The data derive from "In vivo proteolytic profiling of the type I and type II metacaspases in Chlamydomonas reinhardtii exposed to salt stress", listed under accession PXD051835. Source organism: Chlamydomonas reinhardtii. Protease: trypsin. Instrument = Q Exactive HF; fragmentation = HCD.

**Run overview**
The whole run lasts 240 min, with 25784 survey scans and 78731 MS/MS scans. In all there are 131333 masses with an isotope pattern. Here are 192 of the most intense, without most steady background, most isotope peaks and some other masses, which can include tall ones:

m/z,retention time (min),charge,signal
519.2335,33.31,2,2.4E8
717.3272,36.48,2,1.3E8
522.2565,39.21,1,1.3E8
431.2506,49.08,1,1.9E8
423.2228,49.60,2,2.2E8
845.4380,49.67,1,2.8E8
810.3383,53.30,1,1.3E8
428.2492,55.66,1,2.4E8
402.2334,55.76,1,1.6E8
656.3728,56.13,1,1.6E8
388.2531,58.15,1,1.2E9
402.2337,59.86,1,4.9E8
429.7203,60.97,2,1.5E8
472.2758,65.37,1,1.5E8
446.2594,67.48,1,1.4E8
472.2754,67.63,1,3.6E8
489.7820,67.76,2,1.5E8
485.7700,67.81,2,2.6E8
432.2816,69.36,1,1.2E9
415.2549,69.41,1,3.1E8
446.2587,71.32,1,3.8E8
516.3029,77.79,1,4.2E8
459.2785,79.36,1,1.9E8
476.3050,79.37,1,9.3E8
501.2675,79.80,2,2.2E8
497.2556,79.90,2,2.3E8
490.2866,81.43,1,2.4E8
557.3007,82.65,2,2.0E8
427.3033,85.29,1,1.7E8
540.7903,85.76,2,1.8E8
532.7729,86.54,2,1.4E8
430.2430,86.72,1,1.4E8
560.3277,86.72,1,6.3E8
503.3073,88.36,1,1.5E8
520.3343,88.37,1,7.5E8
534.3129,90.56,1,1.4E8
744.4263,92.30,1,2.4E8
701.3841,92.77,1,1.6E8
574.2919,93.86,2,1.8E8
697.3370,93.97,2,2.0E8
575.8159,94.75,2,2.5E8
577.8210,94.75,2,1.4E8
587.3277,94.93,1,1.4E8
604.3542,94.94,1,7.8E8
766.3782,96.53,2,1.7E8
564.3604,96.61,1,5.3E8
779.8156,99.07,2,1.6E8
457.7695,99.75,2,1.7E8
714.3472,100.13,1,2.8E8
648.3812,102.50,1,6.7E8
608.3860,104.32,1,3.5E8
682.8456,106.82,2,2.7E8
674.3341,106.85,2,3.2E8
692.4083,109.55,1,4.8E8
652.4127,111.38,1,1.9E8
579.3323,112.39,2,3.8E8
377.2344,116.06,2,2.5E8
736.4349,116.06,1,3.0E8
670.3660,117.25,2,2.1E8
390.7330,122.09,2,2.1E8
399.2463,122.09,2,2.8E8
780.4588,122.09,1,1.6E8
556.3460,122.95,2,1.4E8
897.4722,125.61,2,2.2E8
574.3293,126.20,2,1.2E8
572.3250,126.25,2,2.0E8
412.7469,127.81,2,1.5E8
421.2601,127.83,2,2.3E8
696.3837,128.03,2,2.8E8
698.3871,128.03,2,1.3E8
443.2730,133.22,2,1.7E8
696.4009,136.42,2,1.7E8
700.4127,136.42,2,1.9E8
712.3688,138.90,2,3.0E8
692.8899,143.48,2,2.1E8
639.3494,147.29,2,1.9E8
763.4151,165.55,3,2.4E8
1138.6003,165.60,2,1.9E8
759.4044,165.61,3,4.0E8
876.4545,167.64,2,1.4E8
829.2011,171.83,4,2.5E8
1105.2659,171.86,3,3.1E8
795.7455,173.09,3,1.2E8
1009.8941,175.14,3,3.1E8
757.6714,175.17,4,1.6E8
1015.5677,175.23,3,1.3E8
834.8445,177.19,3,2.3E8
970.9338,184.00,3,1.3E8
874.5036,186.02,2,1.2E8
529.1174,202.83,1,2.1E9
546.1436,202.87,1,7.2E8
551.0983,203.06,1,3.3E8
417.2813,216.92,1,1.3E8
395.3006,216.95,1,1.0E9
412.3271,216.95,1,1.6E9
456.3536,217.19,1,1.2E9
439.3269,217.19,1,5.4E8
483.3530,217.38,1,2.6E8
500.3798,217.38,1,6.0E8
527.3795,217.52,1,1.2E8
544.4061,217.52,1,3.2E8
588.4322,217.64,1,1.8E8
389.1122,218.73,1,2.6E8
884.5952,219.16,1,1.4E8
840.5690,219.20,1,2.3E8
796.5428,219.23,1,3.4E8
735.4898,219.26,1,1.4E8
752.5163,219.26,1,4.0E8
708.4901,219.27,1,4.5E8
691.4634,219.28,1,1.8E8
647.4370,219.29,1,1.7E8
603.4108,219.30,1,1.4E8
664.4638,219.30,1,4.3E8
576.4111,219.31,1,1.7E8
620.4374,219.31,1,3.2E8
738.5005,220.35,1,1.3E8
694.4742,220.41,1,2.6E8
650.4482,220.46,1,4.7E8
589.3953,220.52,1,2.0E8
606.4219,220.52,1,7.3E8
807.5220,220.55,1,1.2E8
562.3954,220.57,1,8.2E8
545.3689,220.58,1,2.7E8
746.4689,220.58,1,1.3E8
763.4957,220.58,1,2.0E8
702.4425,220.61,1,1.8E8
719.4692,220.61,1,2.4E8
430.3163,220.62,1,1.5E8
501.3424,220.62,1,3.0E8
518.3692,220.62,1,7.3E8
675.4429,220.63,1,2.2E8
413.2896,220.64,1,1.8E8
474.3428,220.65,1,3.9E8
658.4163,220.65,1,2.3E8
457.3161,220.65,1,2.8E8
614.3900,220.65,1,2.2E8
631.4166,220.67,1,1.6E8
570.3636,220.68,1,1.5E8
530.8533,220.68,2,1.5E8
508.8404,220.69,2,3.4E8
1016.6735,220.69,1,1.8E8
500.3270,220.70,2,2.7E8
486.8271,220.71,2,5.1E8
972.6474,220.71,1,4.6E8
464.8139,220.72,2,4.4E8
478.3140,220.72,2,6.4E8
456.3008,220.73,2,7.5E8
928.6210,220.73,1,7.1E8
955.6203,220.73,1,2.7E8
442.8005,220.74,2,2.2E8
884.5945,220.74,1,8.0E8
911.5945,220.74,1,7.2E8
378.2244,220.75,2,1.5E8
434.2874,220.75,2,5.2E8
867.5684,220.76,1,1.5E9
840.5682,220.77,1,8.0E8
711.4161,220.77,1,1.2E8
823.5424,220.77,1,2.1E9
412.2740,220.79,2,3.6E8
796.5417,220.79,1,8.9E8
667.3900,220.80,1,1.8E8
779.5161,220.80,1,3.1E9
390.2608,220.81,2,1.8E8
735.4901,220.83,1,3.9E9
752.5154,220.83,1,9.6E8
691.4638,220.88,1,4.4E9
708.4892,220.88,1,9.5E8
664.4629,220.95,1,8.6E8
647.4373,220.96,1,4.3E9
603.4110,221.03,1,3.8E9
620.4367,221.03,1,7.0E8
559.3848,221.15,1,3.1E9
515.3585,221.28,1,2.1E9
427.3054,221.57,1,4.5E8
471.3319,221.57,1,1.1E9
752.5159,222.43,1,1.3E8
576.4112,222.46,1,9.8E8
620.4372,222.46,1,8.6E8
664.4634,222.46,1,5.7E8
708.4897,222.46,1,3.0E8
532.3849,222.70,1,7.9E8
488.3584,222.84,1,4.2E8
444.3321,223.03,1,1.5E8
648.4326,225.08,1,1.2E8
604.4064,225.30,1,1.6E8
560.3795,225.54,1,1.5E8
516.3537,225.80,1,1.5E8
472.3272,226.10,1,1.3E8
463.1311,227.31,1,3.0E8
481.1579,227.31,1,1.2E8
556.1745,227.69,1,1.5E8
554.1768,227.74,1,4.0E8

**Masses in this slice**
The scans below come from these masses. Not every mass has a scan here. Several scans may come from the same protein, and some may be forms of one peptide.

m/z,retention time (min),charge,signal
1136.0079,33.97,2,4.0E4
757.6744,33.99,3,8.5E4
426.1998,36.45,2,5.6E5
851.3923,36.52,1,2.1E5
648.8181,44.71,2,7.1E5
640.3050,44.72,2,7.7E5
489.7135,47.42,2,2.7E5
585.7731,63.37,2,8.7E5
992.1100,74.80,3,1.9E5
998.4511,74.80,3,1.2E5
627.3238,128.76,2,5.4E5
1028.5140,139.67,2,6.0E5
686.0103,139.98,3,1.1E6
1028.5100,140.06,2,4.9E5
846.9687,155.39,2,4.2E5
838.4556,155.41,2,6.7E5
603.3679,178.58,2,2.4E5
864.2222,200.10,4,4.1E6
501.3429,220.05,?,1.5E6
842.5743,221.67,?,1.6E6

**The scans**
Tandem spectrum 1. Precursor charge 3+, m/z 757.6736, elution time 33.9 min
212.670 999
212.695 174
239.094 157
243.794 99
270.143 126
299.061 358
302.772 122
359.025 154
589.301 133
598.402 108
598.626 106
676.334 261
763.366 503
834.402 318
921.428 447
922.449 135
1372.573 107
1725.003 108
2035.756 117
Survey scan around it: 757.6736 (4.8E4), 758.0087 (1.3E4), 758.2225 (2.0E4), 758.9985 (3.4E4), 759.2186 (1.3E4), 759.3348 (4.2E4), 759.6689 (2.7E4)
Leading candidate: STVDASNSASNSASASASSSAQQR
Assignment confidence: tentative
Also possible: none
What each peak is:
b3-18 270.143
y5 589.301
y6 676.334
y7 763.366
y8 834.402
y9 921.428

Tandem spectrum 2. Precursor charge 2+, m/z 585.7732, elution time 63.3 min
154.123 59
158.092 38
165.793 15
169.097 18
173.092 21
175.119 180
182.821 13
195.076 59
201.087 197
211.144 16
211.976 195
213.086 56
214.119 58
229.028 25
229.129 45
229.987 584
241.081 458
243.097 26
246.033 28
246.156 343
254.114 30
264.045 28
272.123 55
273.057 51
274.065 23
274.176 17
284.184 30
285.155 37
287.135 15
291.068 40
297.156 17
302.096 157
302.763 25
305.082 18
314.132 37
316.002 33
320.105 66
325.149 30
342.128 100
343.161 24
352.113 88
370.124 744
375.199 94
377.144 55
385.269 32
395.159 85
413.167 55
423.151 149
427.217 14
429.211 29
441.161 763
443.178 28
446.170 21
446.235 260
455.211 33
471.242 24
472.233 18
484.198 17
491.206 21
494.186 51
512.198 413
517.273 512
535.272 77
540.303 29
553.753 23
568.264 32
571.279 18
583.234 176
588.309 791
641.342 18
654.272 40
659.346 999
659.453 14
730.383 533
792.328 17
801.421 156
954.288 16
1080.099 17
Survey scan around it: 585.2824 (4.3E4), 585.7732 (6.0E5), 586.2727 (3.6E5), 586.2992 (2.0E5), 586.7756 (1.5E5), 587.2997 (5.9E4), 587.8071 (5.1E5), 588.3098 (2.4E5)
Leading candidate: (pyro)-QEEAAAAAAEAR
Assignment confidence: firm
Also possible: none
What each peak is:
y1-17 158.092
int(EA-28) 173.092
y1 175.119
int(EA) 201.087
a2 213.086
int(AAA) 214.119
y2-17 229.129
b2 241.081
y2 246.156
int(EAA-18) 254.114
int(EAA) 272.123
int(AAAA) 285.155
a3 342.128
int(EAAA) 343.161
b3-18 352.113
b3 370.124
y3 375.199
a4 413.167
b4-18 423.151
y4-17 429.211
b4 441.161
y4 446.235
b5-18 494.186
b5 512.198
y5 517.273
y6-17 571.279
b6 583.234
y6 588.309
y7-18 641.342
b7 654.272
y7 659.346
y8 730.383
y9 801.421

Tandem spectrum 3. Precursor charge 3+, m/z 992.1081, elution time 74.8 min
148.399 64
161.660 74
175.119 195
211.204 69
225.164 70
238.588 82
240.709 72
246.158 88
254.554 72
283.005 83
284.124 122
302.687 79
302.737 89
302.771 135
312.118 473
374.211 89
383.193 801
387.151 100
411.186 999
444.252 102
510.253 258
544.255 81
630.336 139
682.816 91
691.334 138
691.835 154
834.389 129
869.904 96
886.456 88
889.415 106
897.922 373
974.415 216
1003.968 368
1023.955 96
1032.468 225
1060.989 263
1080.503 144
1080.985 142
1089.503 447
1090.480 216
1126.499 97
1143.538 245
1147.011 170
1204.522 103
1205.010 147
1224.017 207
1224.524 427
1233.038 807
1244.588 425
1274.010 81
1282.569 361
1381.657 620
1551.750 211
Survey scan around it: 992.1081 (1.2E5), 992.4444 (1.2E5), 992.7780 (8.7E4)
Leading candidate: (pyro)-QEAVVGDDGGGPDGADAVHTEQQQQQQAR
Assignment confidence: firm
Also possible: none
What each peak is:
y1 175.119
y2 246.158
a3 284.124
b3 312.118
y3 374.211
a4 383.193
int(VGDD) 387.151
b4 411.186
b5 510.253
y5 630.336
y11-17^2 682.816
y11^2 691.334
y11^2 iso1 691.835
y7 886.456
y16-17^2 889.415
y16^2 897.922
y18^2 1003.968
y19-17^2 1023.955
y19^2 1032.468
y20^2 1060.989
y21-18^2 1080.503
y21-17^2 1080.985
y21^2 1089.503
y9 1143.538
y22^2 1147.011
y23^2 1204.522
y24-18^2 1224.017
y24-17^2 1224.524
y24^2 1233.038
y10 1244.588
y25^2 1282.569
y11 1381.657
y13 1551.750

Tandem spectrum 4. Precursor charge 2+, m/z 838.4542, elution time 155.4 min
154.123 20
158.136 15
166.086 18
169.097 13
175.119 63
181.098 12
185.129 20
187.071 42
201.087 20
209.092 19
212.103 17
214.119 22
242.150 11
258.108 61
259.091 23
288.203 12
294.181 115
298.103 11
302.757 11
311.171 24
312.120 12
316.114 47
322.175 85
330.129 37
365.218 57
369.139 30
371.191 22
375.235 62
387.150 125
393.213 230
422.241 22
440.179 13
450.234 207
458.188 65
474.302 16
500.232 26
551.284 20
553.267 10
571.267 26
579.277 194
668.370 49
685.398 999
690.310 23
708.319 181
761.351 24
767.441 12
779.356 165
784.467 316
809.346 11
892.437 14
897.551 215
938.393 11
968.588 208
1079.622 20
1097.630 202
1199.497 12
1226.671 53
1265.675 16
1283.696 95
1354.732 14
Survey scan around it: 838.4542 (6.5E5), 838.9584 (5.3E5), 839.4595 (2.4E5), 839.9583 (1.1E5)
Leading candidate: (pyro)-QPIAGEEALVPNVSLR
Assignment confidence: firm
Also possible: none
What each peak is:
y1 175.119
a2 181.098
int(IA) 185.129
int(GE) 187.071
int(EA) 201.087
b2 209.092
int(PN) 212.103
int(NV) 214.119
int(IAG) 242.150
int(AGE) 258.108
int(EE) 259.091
y2 288.203
a3 294.181
int(GEE-18) 298.103
int(VPN) 311.171
int(EEA-18) 312.120
int(GEE) 316.114
b3 322.175
int(EEA) 330.129
a4 365.218
int(IAGE) 371.191
y3 375.235
int(AGEE) 387.150
b4 393.213
a5 422.241
b5 450.234
y4 474.302
a6 551.284
b6 579.277
y6-17 668.370
y6 685.398
b7-18 690.310
b7 708.319
b8-18 761.351
y7-17 767.441
b8 779.356
y7 784.467
b9 892.437
y8 897.551
y9 968.588
y10-18 1079.622
y10 1097.630
y11 1226.671
y12-18 1265.675
y12 1283.696
y13 1354.732

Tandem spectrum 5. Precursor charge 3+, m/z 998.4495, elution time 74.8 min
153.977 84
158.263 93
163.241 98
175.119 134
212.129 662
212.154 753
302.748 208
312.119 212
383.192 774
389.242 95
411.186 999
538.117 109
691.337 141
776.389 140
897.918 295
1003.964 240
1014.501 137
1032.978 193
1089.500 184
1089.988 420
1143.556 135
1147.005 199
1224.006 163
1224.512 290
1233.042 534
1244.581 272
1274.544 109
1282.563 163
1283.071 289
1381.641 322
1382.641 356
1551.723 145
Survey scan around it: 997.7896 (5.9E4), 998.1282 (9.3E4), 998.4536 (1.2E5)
Leading candidate: QEAVVGDDGGGPDGADAVHTEQQQQQQAR via the M+2 peak
Assignment confidence: fair
Also possible: Q(deam)EAVVGDDGGGPDGADAVHTEQQQQQQAR via the M+1 peak (speculative)
A deamidated peptide is hard to tell from a heavier isotope of the unmodified one.
What each peak is (top candidate):
y1 175.119
b3-17 312.119
b4-17 411.186
y11^2 691.337
y13^2 776.389
y16^2 897.918
y18^2 1003.964
y8 1014.501
y21^2 1089.500
y9 1143.556
y22^2 1147.005
y24-17^2 1224.512
y24^2 1233.042
y10 1244.581
y25^2 1282.563
y25^2 iso1 1283.071
y11 1381.641
y11 iso1 1382.641

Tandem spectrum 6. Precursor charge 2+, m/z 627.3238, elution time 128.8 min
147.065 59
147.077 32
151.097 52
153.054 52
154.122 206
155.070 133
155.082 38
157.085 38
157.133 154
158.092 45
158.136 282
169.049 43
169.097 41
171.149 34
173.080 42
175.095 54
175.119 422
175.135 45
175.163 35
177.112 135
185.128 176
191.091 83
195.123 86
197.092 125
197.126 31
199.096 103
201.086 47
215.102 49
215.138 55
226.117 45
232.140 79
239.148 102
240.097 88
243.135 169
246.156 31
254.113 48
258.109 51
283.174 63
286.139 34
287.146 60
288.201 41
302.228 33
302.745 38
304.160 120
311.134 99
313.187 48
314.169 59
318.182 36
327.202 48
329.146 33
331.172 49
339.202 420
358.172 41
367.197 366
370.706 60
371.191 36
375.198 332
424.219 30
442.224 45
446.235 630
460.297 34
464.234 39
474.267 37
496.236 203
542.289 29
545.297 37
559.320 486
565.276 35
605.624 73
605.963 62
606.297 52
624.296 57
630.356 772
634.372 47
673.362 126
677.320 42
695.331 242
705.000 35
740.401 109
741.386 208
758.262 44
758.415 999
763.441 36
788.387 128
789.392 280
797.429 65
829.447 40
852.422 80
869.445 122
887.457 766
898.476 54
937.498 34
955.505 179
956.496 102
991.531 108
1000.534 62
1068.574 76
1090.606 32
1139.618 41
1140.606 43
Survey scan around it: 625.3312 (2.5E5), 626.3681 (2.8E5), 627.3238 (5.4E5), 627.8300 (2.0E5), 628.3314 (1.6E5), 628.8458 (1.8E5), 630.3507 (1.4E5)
Leading candidate: (pyro)-QAALEQALAAER
Assignment confidence: firm
Also possible: none
What each peak is:
a2 155.082
int(AL-28) 157.133
y1-17 158.092
y1 175.119
int(AL) 185.128
int(AE) 201.086
int(LE-28) 215.138
a3 226.117
int(EQ-18) 240.097
int(LE) 243.135
b3 254.113
int(EQ) 258.109
y2 304.160
int(EQA-18) 311.134
int(QAL) 313.187
int(ALE) 314.169
int(ALAA) 327.202
int(EQA) 329.146
a4 339.202
y3-17 358.172
b4 367.197
y7-18^2 370.706
int(LEQ) 371.191
y3 375.198
y4 446.235
b5 496.236
y5-17 542.289
y5 559.320
b6 624.296
y6 630.356
b7-18 677.320
b7 695.331
y7-18 740.401
y7-17 741.386
y7 758.415
y8-18 869.445
y8 887.457
y9 1000.534

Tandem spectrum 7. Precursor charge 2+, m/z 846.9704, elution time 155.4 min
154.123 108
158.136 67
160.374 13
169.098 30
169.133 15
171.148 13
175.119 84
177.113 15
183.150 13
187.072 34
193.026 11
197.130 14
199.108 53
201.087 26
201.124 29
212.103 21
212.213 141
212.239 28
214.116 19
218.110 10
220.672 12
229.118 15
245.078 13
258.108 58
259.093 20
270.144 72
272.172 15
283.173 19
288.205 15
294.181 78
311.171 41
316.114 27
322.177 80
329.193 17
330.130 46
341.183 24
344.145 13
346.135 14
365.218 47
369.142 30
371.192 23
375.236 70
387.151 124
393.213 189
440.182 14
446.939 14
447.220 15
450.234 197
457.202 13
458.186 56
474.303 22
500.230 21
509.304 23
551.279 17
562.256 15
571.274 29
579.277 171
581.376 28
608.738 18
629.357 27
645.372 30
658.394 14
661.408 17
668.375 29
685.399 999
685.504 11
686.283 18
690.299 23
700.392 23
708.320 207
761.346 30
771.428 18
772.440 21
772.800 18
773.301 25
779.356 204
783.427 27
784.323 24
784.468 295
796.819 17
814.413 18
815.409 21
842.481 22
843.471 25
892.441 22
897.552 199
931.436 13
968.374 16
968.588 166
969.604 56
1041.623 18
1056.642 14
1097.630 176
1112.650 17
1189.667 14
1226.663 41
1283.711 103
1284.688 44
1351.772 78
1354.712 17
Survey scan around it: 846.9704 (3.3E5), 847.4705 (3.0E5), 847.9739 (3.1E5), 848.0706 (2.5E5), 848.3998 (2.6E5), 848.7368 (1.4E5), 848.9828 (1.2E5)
Compared with scan 4, this peptide measures about 17.03 Da heavier. Shared peaks include scan 4's y3, y4, y6, y7, y8, y9, y10 and y11.
Leading candidate: QPIAGEEALVPNVSLR
Assignment confidence: firm
Also possible: none
What each peak is:
int(VP-28) 169.133
y1 175.119
int(GE) 187.072
int(VP) 197.130
int(EA) 201.087
int(SL) 201.124
int(PN) 212.103
int(NV) 214.116
int(AGE) 258.108
int(EE) 259.093
y2 288.205
int(VPN) 311.171
int(GEE) 316.114
b3-17 322.177
int(EEA) 330.130
int(IAGE) 371.192
y3 375.236
int(AGEE) 387.151
b4-17 393.213
b5-17 450.234
y4 474.303
b6-17 579.277
y6-17 668.375
y6 685.399
b7-17 708.320
b8-17 779.356
y7 784.468
b9-17 892.441
y8 897.552
y9 968.588
y10 1097.630
y11 1226.663

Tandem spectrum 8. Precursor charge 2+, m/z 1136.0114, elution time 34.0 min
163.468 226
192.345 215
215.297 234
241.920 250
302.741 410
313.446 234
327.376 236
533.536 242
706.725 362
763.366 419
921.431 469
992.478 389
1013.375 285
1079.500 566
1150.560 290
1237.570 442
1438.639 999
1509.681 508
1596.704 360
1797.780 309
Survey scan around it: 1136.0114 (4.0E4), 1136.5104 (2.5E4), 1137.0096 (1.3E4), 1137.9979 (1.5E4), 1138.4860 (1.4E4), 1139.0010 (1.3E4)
Leading candidate: STVDASNSASNSASASASSSAQQR
Assignment confidence: good
Also possible: none
What each peak is:
y7 763.366
y9 921.431
y10 992.478
y11 1079.500
y13 1237.570
y15 1438.639
y16 1509.681
y17 1596.704
y19 1797.780

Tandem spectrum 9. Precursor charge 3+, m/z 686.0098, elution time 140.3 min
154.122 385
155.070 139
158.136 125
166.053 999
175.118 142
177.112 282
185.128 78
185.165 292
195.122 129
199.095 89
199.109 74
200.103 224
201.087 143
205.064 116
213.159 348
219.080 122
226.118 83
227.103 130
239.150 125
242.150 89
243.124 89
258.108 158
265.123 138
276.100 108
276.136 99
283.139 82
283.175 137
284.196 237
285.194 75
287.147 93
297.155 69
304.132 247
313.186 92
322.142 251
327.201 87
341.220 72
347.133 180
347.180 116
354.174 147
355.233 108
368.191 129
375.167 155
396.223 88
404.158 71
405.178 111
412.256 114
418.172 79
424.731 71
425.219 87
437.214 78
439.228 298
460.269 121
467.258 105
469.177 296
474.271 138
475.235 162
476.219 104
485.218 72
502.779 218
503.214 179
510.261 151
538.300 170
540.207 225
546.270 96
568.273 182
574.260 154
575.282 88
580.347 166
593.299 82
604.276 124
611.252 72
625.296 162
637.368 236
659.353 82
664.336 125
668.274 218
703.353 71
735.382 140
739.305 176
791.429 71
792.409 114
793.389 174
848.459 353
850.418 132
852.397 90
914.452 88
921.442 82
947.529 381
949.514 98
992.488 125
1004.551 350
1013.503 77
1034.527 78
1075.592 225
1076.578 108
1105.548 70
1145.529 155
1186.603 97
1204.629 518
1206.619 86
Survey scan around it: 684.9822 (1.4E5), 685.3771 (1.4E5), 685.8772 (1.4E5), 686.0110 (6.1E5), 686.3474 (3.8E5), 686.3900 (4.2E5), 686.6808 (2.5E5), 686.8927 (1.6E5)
Leading candidate: LVAAGPAGPGGVGAELAGAAM(ox)GVM(ox)
Assignment confidence: firm
Also possible: none
What each peak is:
y1 166.053
a2 185.165
int(AAG) 200.103
b2 213.159
int(AGP) 226.118
int(VAA) 242.150
int(GAE) 258.108
y2 265.123
int(AM(ox)G) 276.100
int(GPAG) 283.139
b3 284.196
int(AAGP) 297.155
y3-18 304.132
int(LAGA) 313.186
y3 322.142
b4 355.233
int(PGGVG) 368.191
int(AM(ox)GV) 375.167
y4-64 405.178
b5 412.256
int(PAGPGG) 437.214
int(PGGVGA) 439.228
y4 469.177
y5-64 476.219
y5 540.207
b7 580.347
y7-64 604.276
y6 611.252
b8 637.368
y7 668.274
y8 739.305
b10 791.429
b11 848.459
y9 852.397
b12 947.529
b13 1004.551
b14 1075.592
b15-18 1186.603
b15 1204.629

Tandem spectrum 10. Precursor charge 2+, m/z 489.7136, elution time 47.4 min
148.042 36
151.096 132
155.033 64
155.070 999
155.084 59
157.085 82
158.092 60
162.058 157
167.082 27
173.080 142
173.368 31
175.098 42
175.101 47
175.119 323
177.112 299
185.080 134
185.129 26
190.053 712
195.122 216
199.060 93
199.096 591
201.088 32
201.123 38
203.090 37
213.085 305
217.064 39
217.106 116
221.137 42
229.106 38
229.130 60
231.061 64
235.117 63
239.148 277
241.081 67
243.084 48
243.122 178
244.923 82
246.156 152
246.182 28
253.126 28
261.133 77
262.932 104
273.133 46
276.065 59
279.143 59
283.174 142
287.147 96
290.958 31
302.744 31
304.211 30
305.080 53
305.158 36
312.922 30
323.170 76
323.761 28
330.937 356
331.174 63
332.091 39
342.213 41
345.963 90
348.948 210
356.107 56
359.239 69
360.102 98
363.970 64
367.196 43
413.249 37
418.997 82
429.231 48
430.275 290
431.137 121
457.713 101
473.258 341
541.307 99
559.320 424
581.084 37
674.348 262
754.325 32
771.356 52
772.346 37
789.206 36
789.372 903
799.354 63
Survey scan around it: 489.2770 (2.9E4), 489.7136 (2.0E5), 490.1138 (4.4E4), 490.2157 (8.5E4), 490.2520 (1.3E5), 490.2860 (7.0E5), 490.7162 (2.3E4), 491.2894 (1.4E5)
Leading candidate: (ac)-M(ox)DDEALAR
Assignment confidence: firm
Also possible: none
What each peak is:
y1-17 158.092
a1 162.058
y1 175.119
b1 190.053
y2-17 229.130
b2-64 241.081
y2 246.156
b2 305.080
y3-17 342.213
b3-64 356.107
y3 359.239
int(DDE) 360.102
y4-17 413.249
y4 430.275
int(DDEA) 431.137
precursor-64^2 457.713
y5-18 541.307
y5 559.320
y6 674.348
y7-18 771.356
y7-17 772.346
y7 789.372

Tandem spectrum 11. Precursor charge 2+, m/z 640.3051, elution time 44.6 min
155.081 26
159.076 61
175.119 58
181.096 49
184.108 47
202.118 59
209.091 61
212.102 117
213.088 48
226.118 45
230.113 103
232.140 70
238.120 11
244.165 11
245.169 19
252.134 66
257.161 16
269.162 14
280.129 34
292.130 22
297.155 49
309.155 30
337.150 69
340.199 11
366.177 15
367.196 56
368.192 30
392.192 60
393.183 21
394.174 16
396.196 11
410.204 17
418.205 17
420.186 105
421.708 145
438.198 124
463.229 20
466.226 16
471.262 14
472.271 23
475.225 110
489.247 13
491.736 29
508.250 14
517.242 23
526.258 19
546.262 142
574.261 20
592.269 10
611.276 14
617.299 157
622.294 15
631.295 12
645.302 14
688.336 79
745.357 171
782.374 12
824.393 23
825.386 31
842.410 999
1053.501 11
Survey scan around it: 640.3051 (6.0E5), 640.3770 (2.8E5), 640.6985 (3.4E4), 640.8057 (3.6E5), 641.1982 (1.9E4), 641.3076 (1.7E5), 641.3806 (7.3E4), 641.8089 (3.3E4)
Leading candidate: (pyro)-QPAGTPGAAAGGEGR
Assignment confidence: firm
Also possible: none
What each peak is:
int(PG) 155.081
int(GT) 159.076
y1 175.119
a2 181.096
b2 209.091
int(AGT-18) 212.102
int(PAG) 226.118
int(AGT) 230.113
y2 232.140
a3 252.134
b3 280.129
int(PGAA) 297.155
y7^2 309.155
b4 337.150
int(PGAAA) 368.192
a5 410.204
y4 418.205
b5-18 420.186
y10^2 421.708
b5 438.198
y11-18^2 463.229
y5 475.225
y12-18^2 491.736
b6-18 517.242
y6 546.262
b7-18 574.261
b7 592.269
y7 617.299
precursor-18^2 631.295
b8-18 645.302
y8 688.336
y9 745.357
y10-18 824.393
y10-17 825.386
y10 842.410
y13-18 1053.501

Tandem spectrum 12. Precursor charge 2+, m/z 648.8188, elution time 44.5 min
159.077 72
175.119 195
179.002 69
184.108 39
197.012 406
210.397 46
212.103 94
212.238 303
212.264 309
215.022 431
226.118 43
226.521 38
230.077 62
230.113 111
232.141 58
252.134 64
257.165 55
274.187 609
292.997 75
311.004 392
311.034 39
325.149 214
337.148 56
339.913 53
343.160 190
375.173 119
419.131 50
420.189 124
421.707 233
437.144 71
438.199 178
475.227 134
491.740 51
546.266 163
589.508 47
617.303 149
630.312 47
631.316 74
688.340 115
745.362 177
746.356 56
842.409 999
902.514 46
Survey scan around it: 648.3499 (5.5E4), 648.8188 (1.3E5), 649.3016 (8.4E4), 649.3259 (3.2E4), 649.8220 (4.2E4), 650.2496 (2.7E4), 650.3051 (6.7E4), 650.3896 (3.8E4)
Compared with scan 11, this peptide measures about 17.03 Da heavier. Shared peaks include scan 11's y2, y5, y6, y7, y8, y9, y10 and y10^2. Moved by the same mass: that scan's b2 to 226.118.
Leading candidate: QPAGTPGAAAGGEGR
Assignment confidence: firm
Also possible: none
What each peak is:
y1 175.119
int(AGT-18) 212.103
b2 226.118
int(AGT) 230.113
y2 232.141
b4-17 337.148
y10^2 421.707
b5-17 438.199
y5 475.227
y12-18^2 491.740
y6 546.266
y7 617.303
y8 688.340
y9 745.362
y10 842.409

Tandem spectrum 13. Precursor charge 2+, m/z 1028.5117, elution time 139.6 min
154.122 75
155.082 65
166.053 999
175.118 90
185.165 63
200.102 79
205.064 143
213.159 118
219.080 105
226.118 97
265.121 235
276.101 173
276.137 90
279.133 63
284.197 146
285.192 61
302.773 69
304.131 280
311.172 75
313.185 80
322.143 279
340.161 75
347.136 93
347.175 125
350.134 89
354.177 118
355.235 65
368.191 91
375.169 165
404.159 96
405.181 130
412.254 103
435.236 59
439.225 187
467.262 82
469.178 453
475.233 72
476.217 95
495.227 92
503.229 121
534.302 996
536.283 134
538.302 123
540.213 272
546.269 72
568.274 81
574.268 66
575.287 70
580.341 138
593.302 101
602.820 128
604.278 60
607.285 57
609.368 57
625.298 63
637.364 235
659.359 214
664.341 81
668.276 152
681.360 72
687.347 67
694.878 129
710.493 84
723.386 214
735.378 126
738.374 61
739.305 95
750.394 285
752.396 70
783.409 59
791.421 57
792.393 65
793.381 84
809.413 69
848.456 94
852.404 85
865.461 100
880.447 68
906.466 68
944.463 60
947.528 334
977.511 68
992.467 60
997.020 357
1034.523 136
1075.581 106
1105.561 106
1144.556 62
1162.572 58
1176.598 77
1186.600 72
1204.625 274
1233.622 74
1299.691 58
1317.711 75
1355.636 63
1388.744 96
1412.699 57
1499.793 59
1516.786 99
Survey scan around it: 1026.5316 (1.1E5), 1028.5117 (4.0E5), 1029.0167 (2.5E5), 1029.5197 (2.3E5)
The same neutral mass as scan 9, at another charge. Recurring here: scan 9's y1, y2, y3, y4, y5, y7, y8 and y9.
Leading candidate: LVAAGPAGPGGVGAELAGAAM(ox)GVM(ox)
Assignment confidence: firm
Also possible: none
What each peak is:
y1 166.053
a2 185.165
int(AAG) 200.102
b2 213.159
int(AGP) 226.118
y2 265.121
int(AM(ox)G) 276.101
b3 284.197
y3-18 304.131
int(PGGV) 311.172
int(LAGA) 313.185
y3 322.143
int(GAAM(ox)) 347.136
b4 355.235
int(PGGVG) 368.191
int(AM(ox)GV) 375.169
y4-64 405.181
b5 412.254
int(PGGVGA) 439.225
y4 469.178
y5-64 476.217
y5 540.213
b7 580.341
a8 609.368
b8 637.364
y7 668.276
y8 739.305
b11 848.456
y9 852.404
b12 947.528
b14 1075.581
y13-64 1144.556
b15-18 1186.600
b15 1204.625
b16-18 1299.691
b16 1317.711
b17 1388.744
b19 1516.786

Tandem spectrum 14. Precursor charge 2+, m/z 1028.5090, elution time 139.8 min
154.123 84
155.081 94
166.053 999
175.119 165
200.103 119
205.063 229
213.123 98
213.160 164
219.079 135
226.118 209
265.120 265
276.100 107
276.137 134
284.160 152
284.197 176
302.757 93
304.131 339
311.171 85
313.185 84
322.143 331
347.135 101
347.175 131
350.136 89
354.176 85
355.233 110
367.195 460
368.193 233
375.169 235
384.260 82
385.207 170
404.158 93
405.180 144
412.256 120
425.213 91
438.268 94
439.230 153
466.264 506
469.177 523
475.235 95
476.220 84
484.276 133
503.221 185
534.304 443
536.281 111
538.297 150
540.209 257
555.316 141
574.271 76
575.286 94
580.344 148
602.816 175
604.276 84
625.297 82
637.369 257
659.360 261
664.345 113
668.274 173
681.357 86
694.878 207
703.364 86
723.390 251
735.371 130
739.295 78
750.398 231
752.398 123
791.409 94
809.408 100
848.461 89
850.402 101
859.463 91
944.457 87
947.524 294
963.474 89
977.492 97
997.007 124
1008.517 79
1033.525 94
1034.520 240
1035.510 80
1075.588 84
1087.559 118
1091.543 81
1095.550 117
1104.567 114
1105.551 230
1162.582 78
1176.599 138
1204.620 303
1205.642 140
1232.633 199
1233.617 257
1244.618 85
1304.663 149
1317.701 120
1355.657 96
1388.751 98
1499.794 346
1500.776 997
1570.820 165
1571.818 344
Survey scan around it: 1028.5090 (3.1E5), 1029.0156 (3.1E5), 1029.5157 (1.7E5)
Same neutral mass as scan 9, at another charge and at about the same time. Recurring here: scan 9's b14, b15, y1, y2, y3, y4, y5 and y7.
Leading candidate: LVAAGPAGPGGVGAELAGAAM(ox)GVM(ox)
Assignment confidence: firm
Also possible: none
What each peak is:
y1 166.053
int(AAG) 200.103
b2 213.160
int(AGP) 226.118
y2 265.120
int(AM(ox)G) 276.100
b3 284.197
y3-18 304.131
int(PGGV) 311.171
int(LAGA) 313.185
y3 322.143
int(GAAM(ox)) 347.135
b4 355.233
int(PGGVG) 368.193
int(AM(ox)GV) 375.169
a5 384.260
int(AELA) 385.207
y4-64 405.180
b5 412.256
int(PGGVGA) 439.230
y4 469.177
y5-64 476.220
y5 540.209
b7 580.344
y7-64 604.276
b8 637.369
y7 668.274
b11 848.461
b12 947.524
b14 1075.588
b15 1204.620
b16 1317.701
y16-64 1355.657
b17 1388.751

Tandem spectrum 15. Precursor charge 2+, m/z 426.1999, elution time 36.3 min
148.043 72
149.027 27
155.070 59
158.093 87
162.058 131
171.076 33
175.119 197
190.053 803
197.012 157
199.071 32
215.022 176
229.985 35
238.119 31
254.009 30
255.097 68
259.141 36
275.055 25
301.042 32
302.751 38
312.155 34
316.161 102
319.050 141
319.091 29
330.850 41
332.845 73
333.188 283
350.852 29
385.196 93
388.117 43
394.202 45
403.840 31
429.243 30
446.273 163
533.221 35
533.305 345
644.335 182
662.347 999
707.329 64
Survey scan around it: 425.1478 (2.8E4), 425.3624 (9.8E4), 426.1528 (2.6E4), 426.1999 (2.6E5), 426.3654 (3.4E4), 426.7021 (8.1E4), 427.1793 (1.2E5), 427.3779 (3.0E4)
Leading candidate: (ac)-M(ox)ESIGTR
Assignment confidence: firm
Also possible: none
What each peak is:
y1-17 158.093
a1 162.058
y1 175.119
b1 190.053
b2-64 255.097
y2-17 259.141
y3-17 316.161
y3 333.188
b3-18 388.117
precursor-64^2 394.202
y4-17 429.243
y4 446.273
y5 533.305
y6-18 644.335
y6 662.347

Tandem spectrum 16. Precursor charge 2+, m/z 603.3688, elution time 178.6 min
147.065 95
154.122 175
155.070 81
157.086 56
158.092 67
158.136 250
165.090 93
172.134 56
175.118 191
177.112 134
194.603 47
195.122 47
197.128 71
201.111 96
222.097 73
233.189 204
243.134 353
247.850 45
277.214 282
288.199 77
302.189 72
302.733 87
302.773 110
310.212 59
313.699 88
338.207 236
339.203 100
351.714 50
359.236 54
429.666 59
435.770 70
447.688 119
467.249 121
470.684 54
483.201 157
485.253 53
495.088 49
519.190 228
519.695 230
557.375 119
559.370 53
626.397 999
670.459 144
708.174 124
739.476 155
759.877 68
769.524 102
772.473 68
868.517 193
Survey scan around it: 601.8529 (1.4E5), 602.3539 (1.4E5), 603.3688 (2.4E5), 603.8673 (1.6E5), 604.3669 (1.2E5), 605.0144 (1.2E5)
Leading candidate: (pyro)-QILELPVAAIR
Assignment confidence: firm
Also possible: none
What each peak is:
y1-17 158.092
y1 175.118
a2 197.128
y2 288.199
a3 310.212
y6^2 313.699
b3 338.207
int(PVAA) 339.203
y3 359.236
b4 467.249
y6 626.397
y7 739.476
y8 868.517

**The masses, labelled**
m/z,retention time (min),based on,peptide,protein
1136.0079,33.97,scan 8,STVDASNSASNSASASASSSAQQR,Uncharacterized protein (A0A2K3DDH8)
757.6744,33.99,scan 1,STVDASNSASNSASASASSSAQQR (uncertain),"Uncharacterized protein (A0A2K3DDH8), if the peptide is right"
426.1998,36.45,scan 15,(ac)-M(ox)ESIGTR,PH domain-containing protein (A0A2K3DDQ7)
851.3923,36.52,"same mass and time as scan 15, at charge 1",(ac)-M(ox)ESIGTR,PH domain-containing protein (A0A2K3DDQ7)
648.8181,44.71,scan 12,QPAGTPGAAAGGEGR,Uncharacterized protein (A0A2K3DDH8)
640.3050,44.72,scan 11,(pyro)-QPAGTPGAAAGGEGR,Uncharacterized protein (A0A2K3DDH8)
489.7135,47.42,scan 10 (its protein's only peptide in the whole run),(ac)-M(ox)DDEALAR,Transglutaminase-like domain-containing protein (A0A2K3E892) (rests on one peptide)
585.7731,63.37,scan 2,(pyro)-QEEAAAAAAEAR,PH domain-containing protein (A0A2K3DDQ7)
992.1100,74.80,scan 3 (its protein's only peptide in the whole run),(pyro)-QEAVVGDDGGGPDGADAVHTEQQQQQQAR,Uncharacterized protein (A0A2K3E2Z9) (rests on one peptide)
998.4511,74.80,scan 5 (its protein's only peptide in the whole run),QEAVVGDDGGGPDGADAVHTEQQQQQQAR via the M+2 peak (uncertain),Uncharacterized protein (A0A2K3E2Z9) (rests on one peptide)
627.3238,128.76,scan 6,(pyro)-QAALEQALAAER,Uncharacterized protein (A0A2K3DDH8)
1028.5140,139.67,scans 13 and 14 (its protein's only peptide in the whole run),LVAAGPAGPGGVGAELAGAAM(ox)GVM(ox),Nucleoporin Nup54 alpha-helical domain-containing protein (A0A2K3D6R8) (rests on one peptide)
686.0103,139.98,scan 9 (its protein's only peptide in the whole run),LVAAGPAGPGGVGAELAGAAM(ox)GVM(ox),Nucleoporin Nup54 alpha-helical domain-containing protein (A0A2K3D6R8) (rests on one peptide)
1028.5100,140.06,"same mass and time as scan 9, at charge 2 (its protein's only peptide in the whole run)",LVAAGPAGPGGVGAELAGAAM(ox)GVM(ox),Nucleoporin Nup54 alpha-helical domain-containing protein (A0A2K3D6R8) (rests on one peptide)
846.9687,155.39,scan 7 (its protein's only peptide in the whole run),QPIAGEEALVPNVSLR,E3 ubiquitin-protein ligase CHIP (A0A2K3D8L9) (rests on one peptide)
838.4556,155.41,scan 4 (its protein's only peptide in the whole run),(pyro)-QPIAGEEALVPNVSLR,E3 ubiquitin-protein ligase CHIP (A0A2K3D8L9) (rests on one peptide)
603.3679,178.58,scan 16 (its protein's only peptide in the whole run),(pyro)-QILELPVAAIR,sulfiredoxin (A0A2K3CQW5) (rests on one peptide)
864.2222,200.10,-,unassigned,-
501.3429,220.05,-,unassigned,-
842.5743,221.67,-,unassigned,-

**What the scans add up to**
- Scans 2 and 15: 2 peptides of PH domain-containing protein (CHLRE_09g387550v5, A0A2K3DDQ7). These scans cover residues 1-7 and 122-133 of its 658 residues.
- Scans 6, 8, 11 and 12: 3 peptides of Uncharacterized protein (CHLRE_09g391100v5, A0A2K3DDH8). These scans cover residues 292-303, 386-400 and 478-501 of its 517 residues. Scan 1 may belong here too.